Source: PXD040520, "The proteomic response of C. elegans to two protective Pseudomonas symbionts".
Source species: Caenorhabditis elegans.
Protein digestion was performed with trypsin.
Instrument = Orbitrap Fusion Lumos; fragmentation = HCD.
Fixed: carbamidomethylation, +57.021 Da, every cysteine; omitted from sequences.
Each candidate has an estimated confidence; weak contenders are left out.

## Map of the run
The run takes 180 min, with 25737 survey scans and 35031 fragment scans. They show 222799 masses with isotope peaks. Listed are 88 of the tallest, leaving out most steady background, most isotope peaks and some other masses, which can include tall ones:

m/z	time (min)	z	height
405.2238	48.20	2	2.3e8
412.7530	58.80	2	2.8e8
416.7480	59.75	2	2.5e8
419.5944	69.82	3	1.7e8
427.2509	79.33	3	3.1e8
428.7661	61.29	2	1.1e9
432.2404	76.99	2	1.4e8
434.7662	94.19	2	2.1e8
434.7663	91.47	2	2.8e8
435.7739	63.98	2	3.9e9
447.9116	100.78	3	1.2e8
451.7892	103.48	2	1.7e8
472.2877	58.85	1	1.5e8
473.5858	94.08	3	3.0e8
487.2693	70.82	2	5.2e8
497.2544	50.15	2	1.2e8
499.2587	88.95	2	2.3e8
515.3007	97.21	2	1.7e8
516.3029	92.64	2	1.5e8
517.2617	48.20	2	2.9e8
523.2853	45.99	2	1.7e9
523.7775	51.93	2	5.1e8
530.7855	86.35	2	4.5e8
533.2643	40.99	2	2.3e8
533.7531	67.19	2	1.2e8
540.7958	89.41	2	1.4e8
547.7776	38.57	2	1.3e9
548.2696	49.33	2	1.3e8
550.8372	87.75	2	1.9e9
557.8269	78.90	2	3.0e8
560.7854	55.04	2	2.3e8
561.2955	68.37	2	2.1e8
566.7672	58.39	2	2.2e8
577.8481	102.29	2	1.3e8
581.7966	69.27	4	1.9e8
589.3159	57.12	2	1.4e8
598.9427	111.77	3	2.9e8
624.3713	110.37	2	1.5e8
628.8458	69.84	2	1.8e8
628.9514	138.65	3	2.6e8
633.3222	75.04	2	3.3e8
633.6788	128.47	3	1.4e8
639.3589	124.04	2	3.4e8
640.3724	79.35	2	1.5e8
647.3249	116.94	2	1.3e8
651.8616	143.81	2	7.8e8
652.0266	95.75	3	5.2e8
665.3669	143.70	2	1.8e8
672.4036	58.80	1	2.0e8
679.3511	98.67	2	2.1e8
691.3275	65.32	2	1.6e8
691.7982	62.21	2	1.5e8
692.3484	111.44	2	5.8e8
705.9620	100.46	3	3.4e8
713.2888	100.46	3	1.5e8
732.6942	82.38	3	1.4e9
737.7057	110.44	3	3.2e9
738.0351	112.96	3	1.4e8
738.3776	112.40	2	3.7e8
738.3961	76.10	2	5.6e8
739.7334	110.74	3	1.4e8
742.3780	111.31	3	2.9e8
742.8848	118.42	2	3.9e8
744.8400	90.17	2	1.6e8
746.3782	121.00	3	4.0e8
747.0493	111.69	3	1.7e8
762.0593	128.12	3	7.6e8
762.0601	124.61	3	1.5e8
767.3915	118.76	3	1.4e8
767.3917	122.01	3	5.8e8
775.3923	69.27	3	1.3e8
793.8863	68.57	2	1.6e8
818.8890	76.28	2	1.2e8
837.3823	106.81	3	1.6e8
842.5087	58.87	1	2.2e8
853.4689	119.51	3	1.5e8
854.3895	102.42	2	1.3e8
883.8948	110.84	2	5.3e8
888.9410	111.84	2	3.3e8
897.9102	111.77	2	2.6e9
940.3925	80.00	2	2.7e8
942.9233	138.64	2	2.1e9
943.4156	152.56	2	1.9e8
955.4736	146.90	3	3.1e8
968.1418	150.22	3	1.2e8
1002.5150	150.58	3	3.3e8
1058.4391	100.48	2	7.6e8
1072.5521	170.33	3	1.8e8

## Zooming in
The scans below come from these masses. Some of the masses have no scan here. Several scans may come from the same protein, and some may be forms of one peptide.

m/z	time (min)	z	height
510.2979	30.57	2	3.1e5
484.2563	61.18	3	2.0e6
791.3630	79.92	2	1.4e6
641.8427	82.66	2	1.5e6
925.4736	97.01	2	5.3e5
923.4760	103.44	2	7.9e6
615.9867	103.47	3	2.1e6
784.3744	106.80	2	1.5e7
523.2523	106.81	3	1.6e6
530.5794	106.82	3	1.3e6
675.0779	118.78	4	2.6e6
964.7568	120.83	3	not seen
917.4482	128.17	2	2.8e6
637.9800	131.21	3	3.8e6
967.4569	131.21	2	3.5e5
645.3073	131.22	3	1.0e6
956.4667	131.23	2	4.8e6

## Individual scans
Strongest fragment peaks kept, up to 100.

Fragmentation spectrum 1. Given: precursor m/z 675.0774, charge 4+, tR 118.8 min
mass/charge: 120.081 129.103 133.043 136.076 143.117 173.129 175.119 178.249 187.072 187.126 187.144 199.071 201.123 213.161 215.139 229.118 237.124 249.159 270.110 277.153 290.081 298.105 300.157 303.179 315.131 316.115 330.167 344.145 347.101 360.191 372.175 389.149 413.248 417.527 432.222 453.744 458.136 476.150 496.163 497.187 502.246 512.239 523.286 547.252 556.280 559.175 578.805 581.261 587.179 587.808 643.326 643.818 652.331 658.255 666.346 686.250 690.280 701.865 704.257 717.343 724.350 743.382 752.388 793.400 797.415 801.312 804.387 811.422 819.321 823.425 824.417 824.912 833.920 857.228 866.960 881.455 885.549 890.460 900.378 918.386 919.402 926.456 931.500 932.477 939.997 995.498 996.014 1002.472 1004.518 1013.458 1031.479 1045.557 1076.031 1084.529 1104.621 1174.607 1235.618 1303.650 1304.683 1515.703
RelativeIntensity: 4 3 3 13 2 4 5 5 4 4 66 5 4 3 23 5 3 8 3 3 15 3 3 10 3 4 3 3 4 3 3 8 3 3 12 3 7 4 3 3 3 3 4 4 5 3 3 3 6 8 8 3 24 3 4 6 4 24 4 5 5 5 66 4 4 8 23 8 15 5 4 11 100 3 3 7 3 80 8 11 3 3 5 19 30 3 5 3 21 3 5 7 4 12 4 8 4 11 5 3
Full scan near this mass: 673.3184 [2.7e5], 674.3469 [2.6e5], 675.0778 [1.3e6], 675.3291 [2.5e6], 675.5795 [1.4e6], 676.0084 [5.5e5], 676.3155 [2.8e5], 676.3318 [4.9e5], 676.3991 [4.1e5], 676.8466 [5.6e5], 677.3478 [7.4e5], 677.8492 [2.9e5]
Potential peptides:
- TLEGECEVLYTVEEIKKEDEQR	0.99
From: Vitellogenin-6 (vit-6, P18948)
Fragment annotation: 833.92 y13(2+) | 890.46 y14(2+) | 752.39 y12(2+) | 187.14 a2 | 940.00 y15(2+) | 701.87 y11(2+) | 652.33 y10(2+) | 804.39 y6 | 215.14 b2 | 1004.52 y16(2+) | 932.48 y7 | 819.32 b7 | 290.08 internal-EC | 136.08 Imm-Y | 432.22 y3 | 1084.53 y17(2+) | 918.39 b8 | 1303.65 y10 | 824.91 y13-H2O(2+) | 303.18 y2 | 900.38 b8-H2O | 587.81 y9(2+) | 643.33 y10-H2O(2+) | 801.31 b7-H2O | 249.16 internal-LY-CO | 1174.61 y9 | 389.15 internal-CEV | 1045.56 y8 | 881.46 y14-H2O(2+) | 743.38 y12-H2O(2+) | 229.12 internal-EV | 175.12 y1 | 996.01 y16-NH3(2+) | 1031.48 b9 | 556.28 y13(3+) | 201.12 internal-TV | 347.10 internal-GEC | 690.28 b6 | 547.25 y4 | 1076.03 b18(2+) | 523.29 y8(2+) | 187.07 internal-EG | 316.12 internal-EGE | 173.13 internal-TV-CO | 1013.46 b9-H2O | 300.16 internal-LEG | 330.17 internal-TVE | 213.16 internal-VL | 298.11 internal-EGE-H2O | 372.18 internal-EEI | 578.81 y9-H2O(2+) | 133.04 Imm-C(cam) | 643.82 y10-NH3(2+) | 277.15 internal-LY | 512.24 b5-H2O

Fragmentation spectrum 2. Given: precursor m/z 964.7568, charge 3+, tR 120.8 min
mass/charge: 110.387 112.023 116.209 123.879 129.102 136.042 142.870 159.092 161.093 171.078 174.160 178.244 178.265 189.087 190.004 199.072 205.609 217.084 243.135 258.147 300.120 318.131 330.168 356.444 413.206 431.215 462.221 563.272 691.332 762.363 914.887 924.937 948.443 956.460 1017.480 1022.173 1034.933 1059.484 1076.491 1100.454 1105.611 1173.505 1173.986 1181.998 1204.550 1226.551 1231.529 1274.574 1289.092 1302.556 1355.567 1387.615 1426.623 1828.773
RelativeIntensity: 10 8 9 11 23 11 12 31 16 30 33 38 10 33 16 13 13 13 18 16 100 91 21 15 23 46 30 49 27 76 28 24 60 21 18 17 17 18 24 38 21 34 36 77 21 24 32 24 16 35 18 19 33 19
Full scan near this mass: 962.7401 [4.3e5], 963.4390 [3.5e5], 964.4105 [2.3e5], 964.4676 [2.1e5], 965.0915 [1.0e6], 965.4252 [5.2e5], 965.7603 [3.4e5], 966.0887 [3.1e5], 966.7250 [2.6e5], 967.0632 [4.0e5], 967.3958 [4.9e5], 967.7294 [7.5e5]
Potential peptides:
- TSELVYNQESEWAEQQWAQTGEEK and a sodium ion in place of a proton (+21.982 Da), position not fixed by the fragments	0.90
From: Vitellogenin-6 (vit-6, P18948)
Fragment annotation: 300.12 b3-H2O | 318.13 b3 | 1182.00 y19(2+) | 762.36 y7 | 948.44 y8 | 563.27 y5 | 431.22 b4 | 1100.45 y18(2+) | 189.09 b2 | 1426.62 y12 | 1231.53 y20(2+) | 159.09 Imm-W | 171.08 b2-H2O | 462.22 y4 | 914.89 y15(2+) | 691.33 y6 | 1076.49 y9 | 413.21 b4-H2O | 129.10 y1-H2O | 1204.55 y10 | 330.17 internal-SEL | 1828.77 y15 | 1387.62 y23-NH3(2+) | 1355.57 y11 | 1059.48 y9-NH3 | 243.14 internal-EL | 1034.93 y17-NH3(2+) | 258.15 y2-H2O | 161.09 a2

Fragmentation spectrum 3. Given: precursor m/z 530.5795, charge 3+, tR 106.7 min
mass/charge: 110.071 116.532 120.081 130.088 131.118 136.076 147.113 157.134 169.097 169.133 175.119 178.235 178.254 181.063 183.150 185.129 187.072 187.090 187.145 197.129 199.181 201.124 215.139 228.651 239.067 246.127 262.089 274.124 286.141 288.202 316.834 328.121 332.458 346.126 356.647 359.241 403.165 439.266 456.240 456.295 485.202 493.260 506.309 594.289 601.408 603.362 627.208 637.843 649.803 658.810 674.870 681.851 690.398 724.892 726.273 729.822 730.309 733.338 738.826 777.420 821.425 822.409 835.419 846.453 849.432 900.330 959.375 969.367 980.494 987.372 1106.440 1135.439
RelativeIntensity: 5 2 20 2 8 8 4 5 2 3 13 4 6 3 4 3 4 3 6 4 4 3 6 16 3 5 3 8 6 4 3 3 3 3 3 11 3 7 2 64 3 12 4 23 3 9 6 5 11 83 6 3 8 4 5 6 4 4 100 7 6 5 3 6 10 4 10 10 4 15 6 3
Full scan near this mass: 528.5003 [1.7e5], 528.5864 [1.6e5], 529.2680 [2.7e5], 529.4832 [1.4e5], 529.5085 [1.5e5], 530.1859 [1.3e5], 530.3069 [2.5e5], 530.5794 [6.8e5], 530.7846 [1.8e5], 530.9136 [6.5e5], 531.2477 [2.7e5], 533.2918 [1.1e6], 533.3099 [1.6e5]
Potential peptides:
- LCESDVSSSFPALR, carrying a sodium ion in place of a proton (+21.982 Da) at an undetermined site	0.90
From: Vitellogenin-6 (vit-6, P18948)
Fragment annotation: 738.83 y13(2+) | 658.81 y12(2+) | 456.30 y4 | 594.29 y11(2+) | 120.08 Imm-F | 228.65 y4(2+) | 987.37 b9 | 175.12 y1 | 359.24 y3 | 649.80 y12-H2O(2+) | 969.37 b9-H2O | 959.38 a9 | 603.36 y5 | 274.12 b2 | 690.40 y6 | 439.27 y4-NH3 | 777.42 y7 | 846.45 y8-H2O | 627.21 b5 | 729.82 y13-H2O(2+) | 246.13 a2 | 157.13 internal-AL-CO | 726.27 b6 | 288.20 y2 | 730.31 y13-NH3(2+) | 900.33 b8 | 403.17 b3 | 185.13 internal-AL | 169.10 internal-PA

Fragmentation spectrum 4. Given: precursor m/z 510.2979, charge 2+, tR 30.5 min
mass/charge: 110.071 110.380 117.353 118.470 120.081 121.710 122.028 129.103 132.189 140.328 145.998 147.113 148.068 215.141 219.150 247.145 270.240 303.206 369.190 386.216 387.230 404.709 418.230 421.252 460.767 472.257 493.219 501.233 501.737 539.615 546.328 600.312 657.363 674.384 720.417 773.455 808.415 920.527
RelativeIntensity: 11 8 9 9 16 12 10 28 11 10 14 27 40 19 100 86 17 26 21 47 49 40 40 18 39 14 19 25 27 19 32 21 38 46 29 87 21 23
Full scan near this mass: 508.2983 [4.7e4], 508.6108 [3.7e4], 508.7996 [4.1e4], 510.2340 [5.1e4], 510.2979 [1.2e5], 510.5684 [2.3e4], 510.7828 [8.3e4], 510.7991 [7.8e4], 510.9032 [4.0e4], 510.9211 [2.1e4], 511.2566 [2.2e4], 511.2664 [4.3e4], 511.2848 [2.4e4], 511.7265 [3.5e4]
Potential peptides:
- VFVQKN[+0.9840]GVK	0.98
From: Vitellogenin-6 (vit-6, P18948)
Fragment annotation: 219.15 a2 | 773.46 y7 | 247.15 b2 | 387.23 y7(2+) | 674.38 y6 | 418.23 y4 | 460.77 y8(2+) | 657.36 y6-NH3 | 546.33 y5 | 129.10 y1-H2O | 147.11 y1 | 303.21 y3 | 920.53 y8 | 120.08 Imm-F

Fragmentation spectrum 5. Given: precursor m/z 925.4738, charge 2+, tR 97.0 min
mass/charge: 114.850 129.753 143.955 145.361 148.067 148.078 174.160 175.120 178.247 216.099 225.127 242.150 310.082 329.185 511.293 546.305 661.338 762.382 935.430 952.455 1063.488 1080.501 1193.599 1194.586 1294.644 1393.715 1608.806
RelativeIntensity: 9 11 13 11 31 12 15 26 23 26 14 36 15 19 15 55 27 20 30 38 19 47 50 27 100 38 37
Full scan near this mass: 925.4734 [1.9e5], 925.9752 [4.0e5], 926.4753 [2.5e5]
Potential peptides:
- LQSQVTLQW[+3.9949]TDGNTVR	0.90
From: Vitellogenin-6 (vit-6, P18948)
Fragment annotation: 1294.64 y11 | 546.31 y5 | 1193.60 y10 | 1080.50 y9 | 1393.72 y12 | 952.46 y8 | 1608.81 y14 | 242.15 b2 | 935.43 y8-NH3 | 661.34 y6 | 175.12 y1 | 216.10 internal-QS | 762.38 y7 | 1063.49 y9-NH3 | 329.19 b3 | 225.13 b2-NH3

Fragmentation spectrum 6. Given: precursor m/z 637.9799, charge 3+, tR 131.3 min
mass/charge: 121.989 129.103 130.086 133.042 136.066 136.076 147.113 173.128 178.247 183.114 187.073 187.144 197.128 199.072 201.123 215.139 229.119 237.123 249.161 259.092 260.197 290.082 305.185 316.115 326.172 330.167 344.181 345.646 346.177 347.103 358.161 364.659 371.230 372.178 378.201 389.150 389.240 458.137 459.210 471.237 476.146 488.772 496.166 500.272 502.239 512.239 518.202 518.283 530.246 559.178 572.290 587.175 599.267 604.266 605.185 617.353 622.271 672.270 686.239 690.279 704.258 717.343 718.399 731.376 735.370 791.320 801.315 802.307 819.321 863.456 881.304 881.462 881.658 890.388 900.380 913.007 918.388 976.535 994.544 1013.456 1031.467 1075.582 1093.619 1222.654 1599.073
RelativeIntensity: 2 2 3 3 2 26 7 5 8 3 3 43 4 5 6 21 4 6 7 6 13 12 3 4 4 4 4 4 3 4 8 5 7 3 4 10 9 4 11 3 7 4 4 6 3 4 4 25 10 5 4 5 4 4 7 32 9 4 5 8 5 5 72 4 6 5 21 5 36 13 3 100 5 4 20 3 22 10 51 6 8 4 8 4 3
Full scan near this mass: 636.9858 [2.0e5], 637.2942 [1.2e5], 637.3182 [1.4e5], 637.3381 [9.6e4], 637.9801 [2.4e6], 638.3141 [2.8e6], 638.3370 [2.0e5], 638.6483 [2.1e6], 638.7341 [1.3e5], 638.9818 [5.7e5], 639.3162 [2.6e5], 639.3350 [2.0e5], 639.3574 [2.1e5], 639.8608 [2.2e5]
Compared with scan 1, the neutral mass is about 785.36 Da lighter. The peaks in common include scan 1's b2, b6, b7, b8 and b9. Moved by the same mass: scan 1's y7 to 147.11 (y1 here), y8 to 260.20 (y2 here), y9 to 389.24 (y3 here), y10 to 518.28 (y4 here).
Potential peptides:
- TLEGECEVLYTVEEIK	0.99
From: Vitellogenin-6 (vit-6, P18948)
Fragment annotation: 881.46 y7 | 718.40 y6 | 994.54 y8 | 187.14 a2 | 819.32 b7 | 617.35 y5 | 136.08 Imm-Y | 518.28 y4 | 918.39 b8 | 801.32 b7-H2O | 215.14 b2 | 900.38 b8-H2O | 260.20 y2 | 863.46 y7-H2O | 290.08 internal-EC | 459.21 internal-TVEE | 389.15 internal-CEV | 976.54 y8-H2O | 530.25 b5 | 389.24 y3 | 358.16 internal-VEE | 1031.47 b9 | 1093.62 y9 | 690.28 b6 | 147.11 y1 | 371.23 y3-H2O | 476.15 internal-EGEC | 259.09 internal-EE | 500.27 y4-H2O | 201.12 internal-TV | 1013.46 b9-H2O | 791.32 a7 | 173.13 internal-TV-CO | 672.27 b6-H2O | 330.17 internal-TVE | 344.18 b3 | 890.39 a8 | 488.77 y8-H2O(2+) | 229.12 internal-EV | 512.24 b5-H2O | 316.12 internal-EGE | 1222.65 y10 | 347.10 internal-GEC | 197.13 b2-H2O | 326.17 b3-H2O | 378.20 internal-LYT | 130.09 y1-NH3 | 183.11 internal-TV-H2O | 133.04 Imm-C(cam) | 187.07 internal-EG | 372.18 internal-EEI | 129.10 y1-H2O

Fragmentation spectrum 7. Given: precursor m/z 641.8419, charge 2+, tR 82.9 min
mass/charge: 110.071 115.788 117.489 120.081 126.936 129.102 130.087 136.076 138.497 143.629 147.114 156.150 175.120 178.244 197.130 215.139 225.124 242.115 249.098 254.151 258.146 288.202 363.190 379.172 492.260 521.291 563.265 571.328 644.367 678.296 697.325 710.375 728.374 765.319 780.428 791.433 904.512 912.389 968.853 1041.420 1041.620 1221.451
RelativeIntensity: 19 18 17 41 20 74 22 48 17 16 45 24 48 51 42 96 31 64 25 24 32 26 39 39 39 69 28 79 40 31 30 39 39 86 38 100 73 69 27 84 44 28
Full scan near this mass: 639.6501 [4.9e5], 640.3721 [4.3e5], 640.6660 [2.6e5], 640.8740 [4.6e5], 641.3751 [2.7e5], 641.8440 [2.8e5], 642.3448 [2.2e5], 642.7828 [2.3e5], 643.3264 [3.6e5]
Potential peptides:
- [+26.0157]-SQHLFAPISEK	0.85
From: Vitellogenin-6 (vit-6, P18948)
Fragment annotation: 791.43 y7 | 129.10 y1-H2O | 904.51 y8 | 521.29 y9(2+) | 242.12 b2 | 147.11 y1 | 120.08 Imm-F | 644.37 y6 | 492.26 b4 | 363.19 y3 | 379.17 b3 | 710.38 b6 | 258.15 y2-H2O | 130.09 y1-NH3 | 110.07 Imm-H

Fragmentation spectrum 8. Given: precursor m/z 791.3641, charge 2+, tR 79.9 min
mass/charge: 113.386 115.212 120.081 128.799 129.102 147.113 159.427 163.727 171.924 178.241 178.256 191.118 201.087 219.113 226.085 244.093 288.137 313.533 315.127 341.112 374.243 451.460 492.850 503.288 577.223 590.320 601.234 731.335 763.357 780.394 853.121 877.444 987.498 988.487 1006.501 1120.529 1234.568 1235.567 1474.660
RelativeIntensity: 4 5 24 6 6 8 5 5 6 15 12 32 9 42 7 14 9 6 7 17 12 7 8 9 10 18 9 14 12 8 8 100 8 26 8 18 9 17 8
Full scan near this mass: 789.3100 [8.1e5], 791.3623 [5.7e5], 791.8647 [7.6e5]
Potential peptides:
- FAENDQPW[+3.9949]SENIK	0.90
From: Vitellogenin-6 (vit-6, P18948)
Fragment annotation: 877.44 y7 | 219.11 b2 | 191.12 a2 | 988.49 y8-NH3 | 120.08 Imm-F | 590.32 y5 | 1120.53 y9 | 244.09 internal-EN | 731.34 internal-PW[+3.9949]SENI | 763.36 y6-NH3 | 374.24 y3 | 577.22 b5 | 288.14 internal-PW[+3.9949] | 201.09 internal-AE | 1234.57 y10 | 503.29 y4 | 987.50 y8-H2O | 780.39 y6 | 147.11 y1 | 226.09 internal-EN-H2O | 129.10 y1-H2O

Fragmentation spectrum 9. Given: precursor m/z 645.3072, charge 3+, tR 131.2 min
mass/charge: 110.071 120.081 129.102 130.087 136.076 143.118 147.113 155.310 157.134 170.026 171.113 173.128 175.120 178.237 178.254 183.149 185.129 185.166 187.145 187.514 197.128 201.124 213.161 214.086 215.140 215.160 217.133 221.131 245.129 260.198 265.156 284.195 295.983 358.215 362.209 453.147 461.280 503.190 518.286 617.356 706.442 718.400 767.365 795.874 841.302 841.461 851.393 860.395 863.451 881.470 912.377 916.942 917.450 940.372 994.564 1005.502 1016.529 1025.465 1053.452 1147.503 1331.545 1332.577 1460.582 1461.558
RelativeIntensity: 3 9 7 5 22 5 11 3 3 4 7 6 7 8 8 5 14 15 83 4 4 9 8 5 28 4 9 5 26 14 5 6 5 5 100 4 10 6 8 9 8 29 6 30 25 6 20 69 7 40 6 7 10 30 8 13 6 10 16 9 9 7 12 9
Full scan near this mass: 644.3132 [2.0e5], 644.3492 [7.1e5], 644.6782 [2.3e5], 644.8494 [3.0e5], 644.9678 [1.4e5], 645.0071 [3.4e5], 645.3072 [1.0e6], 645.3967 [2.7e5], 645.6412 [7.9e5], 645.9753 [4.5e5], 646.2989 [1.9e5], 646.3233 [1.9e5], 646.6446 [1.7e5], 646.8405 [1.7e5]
Against scan 6, the neutral mass is about 21.98 Da heavier. Recurring here: scan 6's b2, y1, y2, y4, y5, y6, y7 and y8. Moved by the same mass: that scan's b7 to 841.30, b8 to 940.37, b9 to 1053.45.
Potential peptides:
- TLEGECEVLYTVEEIK with a sodium ion in place of a proton (+21.982 Da); the site is not settled	0.90
From: Vitellogenin-6 (vit-6, P18948)
Fragment annotation: 187.15 a2 | 860.40 y14(2+) | 881.47 y7 | 795.87 y13(2+) | 940.37 b8 | 718.40 y6 | 215.14 b2 | 841.30 b7 | 136.08 Imm-Y | 851.39 y14-H2O(2+) | 1053.45 b9 | 185.17 internal-VL-CO | 260.20 y2 | 147.11 y1 | 1025.47 a9 | 917.45 y15(2+) 13C | 617.36 y5 | 201.12 internal-TV | 994.56 y8 | 518.29 y4 | 213.16 internal-VL | 863.45 y7-H2O | 916.94 y15(2+) | 129.10 y1-H2O | 912.38 a8 | 767.37 y12(2+) | 173.13 internal-TV-CO | 130.09 y1-NH3 | 197.13 b2-H2O

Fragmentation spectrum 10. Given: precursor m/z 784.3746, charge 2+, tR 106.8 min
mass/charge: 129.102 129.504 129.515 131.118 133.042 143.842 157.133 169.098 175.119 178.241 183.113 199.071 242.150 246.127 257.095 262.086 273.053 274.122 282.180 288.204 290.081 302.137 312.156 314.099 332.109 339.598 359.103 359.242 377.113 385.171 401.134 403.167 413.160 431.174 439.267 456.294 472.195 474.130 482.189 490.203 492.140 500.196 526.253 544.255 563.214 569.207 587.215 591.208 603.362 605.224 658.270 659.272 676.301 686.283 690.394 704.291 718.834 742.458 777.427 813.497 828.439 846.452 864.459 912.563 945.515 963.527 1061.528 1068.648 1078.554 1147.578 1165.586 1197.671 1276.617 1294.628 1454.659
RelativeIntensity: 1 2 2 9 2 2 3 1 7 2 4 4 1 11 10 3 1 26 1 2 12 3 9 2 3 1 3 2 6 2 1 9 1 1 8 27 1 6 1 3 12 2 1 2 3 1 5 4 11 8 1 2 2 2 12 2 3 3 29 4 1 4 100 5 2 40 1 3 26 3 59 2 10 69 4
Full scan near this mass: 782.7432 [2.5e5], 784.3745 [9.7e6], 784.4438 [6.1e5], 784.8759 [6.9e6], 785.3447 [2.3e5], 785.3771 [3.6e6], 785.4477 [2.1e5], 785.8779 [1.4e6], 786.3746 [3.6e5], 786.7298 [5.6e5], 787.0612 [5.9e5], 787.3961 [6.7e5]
Relative to scan 3, this peptide measures about 21.98 Da lighter. Shared peaks include scan 3's b3, y1, y2, y3, y4, y5, y6 and y7. Shifted by that mass: that scan's b5 to 605.22, b6 to 704.29.
Potential peptides:
- LCESDVSSSFPALR	0.99
From: Vitellogenin-6 (vit-6, P18948)
Fragment annotation: 864.46 y8 | 1294.63 y12 | 1165.59 y11 | 963.53 y9 | 777.43 y7 | 456.29 y4 | 1078.55 y10 | 274.12 b2 | 690.39 y6 | 290.08 internal-CE | 492.14 internal-CESD | 603.36 y5 | 246.13 a2 | 1276.62 y12-H2O | 403.17 b3 | 605.22 b5 | 439.27 y4-NH3 | 175.12 y1 | 377.11 internal-CES | 587.22 b5-H2O | 1454.66 y13 | 846.45 y8-H2O | 1147.58 y11-H2O | 718.83 y13-H2O(2+) | 359.10 internal-CES-H2O | 262.09 internal-CE-CO | 302.14 internal-SDV | 332.11 internal-ESD | 133.04 Imm-C(cam) | 945.52 y9-H2O | 314.10 internal-ESD-H2O | 359.24 y3 | 288.20 y2 | 676.30 a6 | 686.28 b6-H2O | 704.29 b6 | 431.17 internal-ESDV | 282.18 internal-PAL | 169.10 internal-PA | 1061.53 y10-NH3

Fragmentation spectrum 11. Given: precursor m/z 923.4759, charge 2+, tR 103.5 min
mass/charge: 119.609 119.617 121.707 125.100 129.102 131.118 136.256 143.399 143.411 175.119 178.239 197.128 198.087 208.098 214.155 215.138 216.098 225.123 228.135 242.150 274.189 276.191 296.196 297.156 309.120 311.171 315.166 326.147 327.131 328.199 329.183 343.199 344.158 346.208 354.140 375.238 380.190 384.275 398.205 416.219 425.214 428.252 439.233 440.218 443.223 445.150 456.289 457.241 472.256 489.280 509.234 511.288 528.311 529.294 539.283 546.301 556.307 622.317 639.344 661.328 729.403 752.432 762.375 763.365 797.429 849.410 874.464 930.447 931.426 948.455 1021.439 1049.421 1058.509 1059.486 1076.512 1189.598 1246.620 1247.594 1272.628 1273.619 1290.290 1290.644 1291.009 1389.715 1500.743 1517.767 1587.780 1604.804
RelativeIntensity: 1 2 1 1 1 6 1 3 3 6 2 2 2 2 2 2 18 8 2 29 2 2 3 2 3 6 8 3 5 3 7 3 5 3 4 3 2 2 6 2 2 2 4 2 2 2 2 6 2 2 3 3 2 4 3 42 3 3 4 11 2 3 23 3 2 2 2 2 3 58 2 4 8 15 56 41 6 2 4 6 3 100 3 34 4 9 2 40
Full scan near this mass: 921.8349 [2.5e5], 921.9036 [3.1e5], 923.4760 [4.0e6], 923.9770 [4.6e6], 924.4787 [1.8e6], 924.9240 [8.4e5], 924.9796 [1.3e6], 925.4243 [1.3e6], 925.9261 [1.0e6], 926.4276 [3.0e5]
Relative to scan 5, this peptide measures about 4.00 Da lighter. Recurring here: scan 5's b2, b3, y1, y5, y6 and y7. Shifted by that mass: scan 5's y8 to 948.46, y9 to 1076.51, y10 to 1189.60, y11 to 1290.64, y12 to 1389.72.
Potential peptides:
- LQSQVTLQWTDGNTVR	0.99
From: Vitellogenin-6 (vit-6, P18948)
Fragment annotation: 1290.64 y11 | 948.46 y8 | 1076.51 y9 | 546.30 y5 | 1189.60 y10 | 1604.80 y14 | 1389.72 y12 | 242.15 b2 | 762.38 y7 | 216.10 internal-QS | 1059.49 y9-NH3 | 661.33 y6 | 1517.77 y13 | 225.12 b2-NH3 | 1058.51 y9-H2O | 315.17 internal-SQV | 329.18 b3 | 457.24 b4 | 175.12 y1 | 311.17 b3-H2O | 1273.62 y11-NH3 | 344.16 internal-QSQ | 439.23 b4-H2O | 639.34 b6-H2O | 1500.74 y13-NH3 | 1272.63 y11-H2O | 326.15 internal-QSQ-H2O | 375.24 y3 | 556.31 b5 | 752.43 b7-H2O | 931.43 y8-NH3 | 343.20 internal-TLQ | 539.28 b5-NH3 | 440.22 b4-NH3 | 930.45 y8-H2O | 198.09 internal-QS-H2O | 214.16 a2 | 274.19 y2 | 528.31 a5 | 297.16 internal-SQV-H2O | 228.14 internal-QV | 489.28 y4 | 1587.78 y14-NH3 | 443.22 internal-QSQV | 472.26 y4-NH3 | 197.13 internal-TL-H2O | 215.14 internal-TL

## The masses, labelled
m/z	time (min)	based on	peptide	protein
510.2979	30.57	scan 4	VFVQKN[+0.9840]GVK	vit-6
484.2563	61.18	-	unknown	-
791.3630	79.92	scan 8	FAENDQPW[+3.9949]SENIK	vit-6
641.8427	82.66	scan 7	[+26.0157]-SQHLFAPISEK	vit-6
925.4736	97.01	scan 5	LQSQVTLQW[+3.9949]TDGNTVR	vit-6
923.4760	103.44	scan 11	LQSQVTLQWTDGNTVR	vit-6
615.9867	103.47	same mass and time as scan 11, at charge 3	LQSQVTLQWTDGNTVR	vit-6
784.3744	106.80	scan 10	LCESDVSSSFPALR	vit-6
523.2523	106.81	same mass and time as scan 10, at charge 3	LCESDVSSSFPALR	vit-6
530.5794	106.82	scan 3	LCESDVSSSFPALR and a sodium ion in place of a proton (+21.982 Da), position not fixed by the fragments	vit-6
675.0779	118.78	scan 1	TLEGECEVLYTVEEIKKEDEQR	vit-6
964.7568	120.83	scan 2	TSELVYNQESEWAEQQWAQTGEEK + a sodium ion in place of a proton (+21.982 Da) (site open)	vit-6
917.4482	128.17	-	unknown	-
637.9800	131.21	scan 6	TLEGECEVLYTVEEIK	vit-6
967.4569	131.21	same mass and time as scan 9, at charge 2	TLEGECEVLYTVEEIK, carrying a sodium ion in place of a proton (+21.982 Da) at an undetermined site	vit-6
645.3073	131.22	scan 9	TLEGECEVLYTVEEIK + a sodium ion in place of a proton (+21.982 Da) (site open)	vit-6
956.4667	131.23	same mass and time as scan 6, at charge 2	TLEGECEVLYTVEEIK	vit-6

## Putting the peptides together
- Scans 1, 2, 3, 4, 5, 6, 7, 8, 9, 10 and 11: 8 peptides of Vitellogenin-6 (vit-6, P18948). These scans cover residues 64-79, 137-149, 187-208, 269-279, 311-334, 467-480 and 501-509 of its 1651 residues.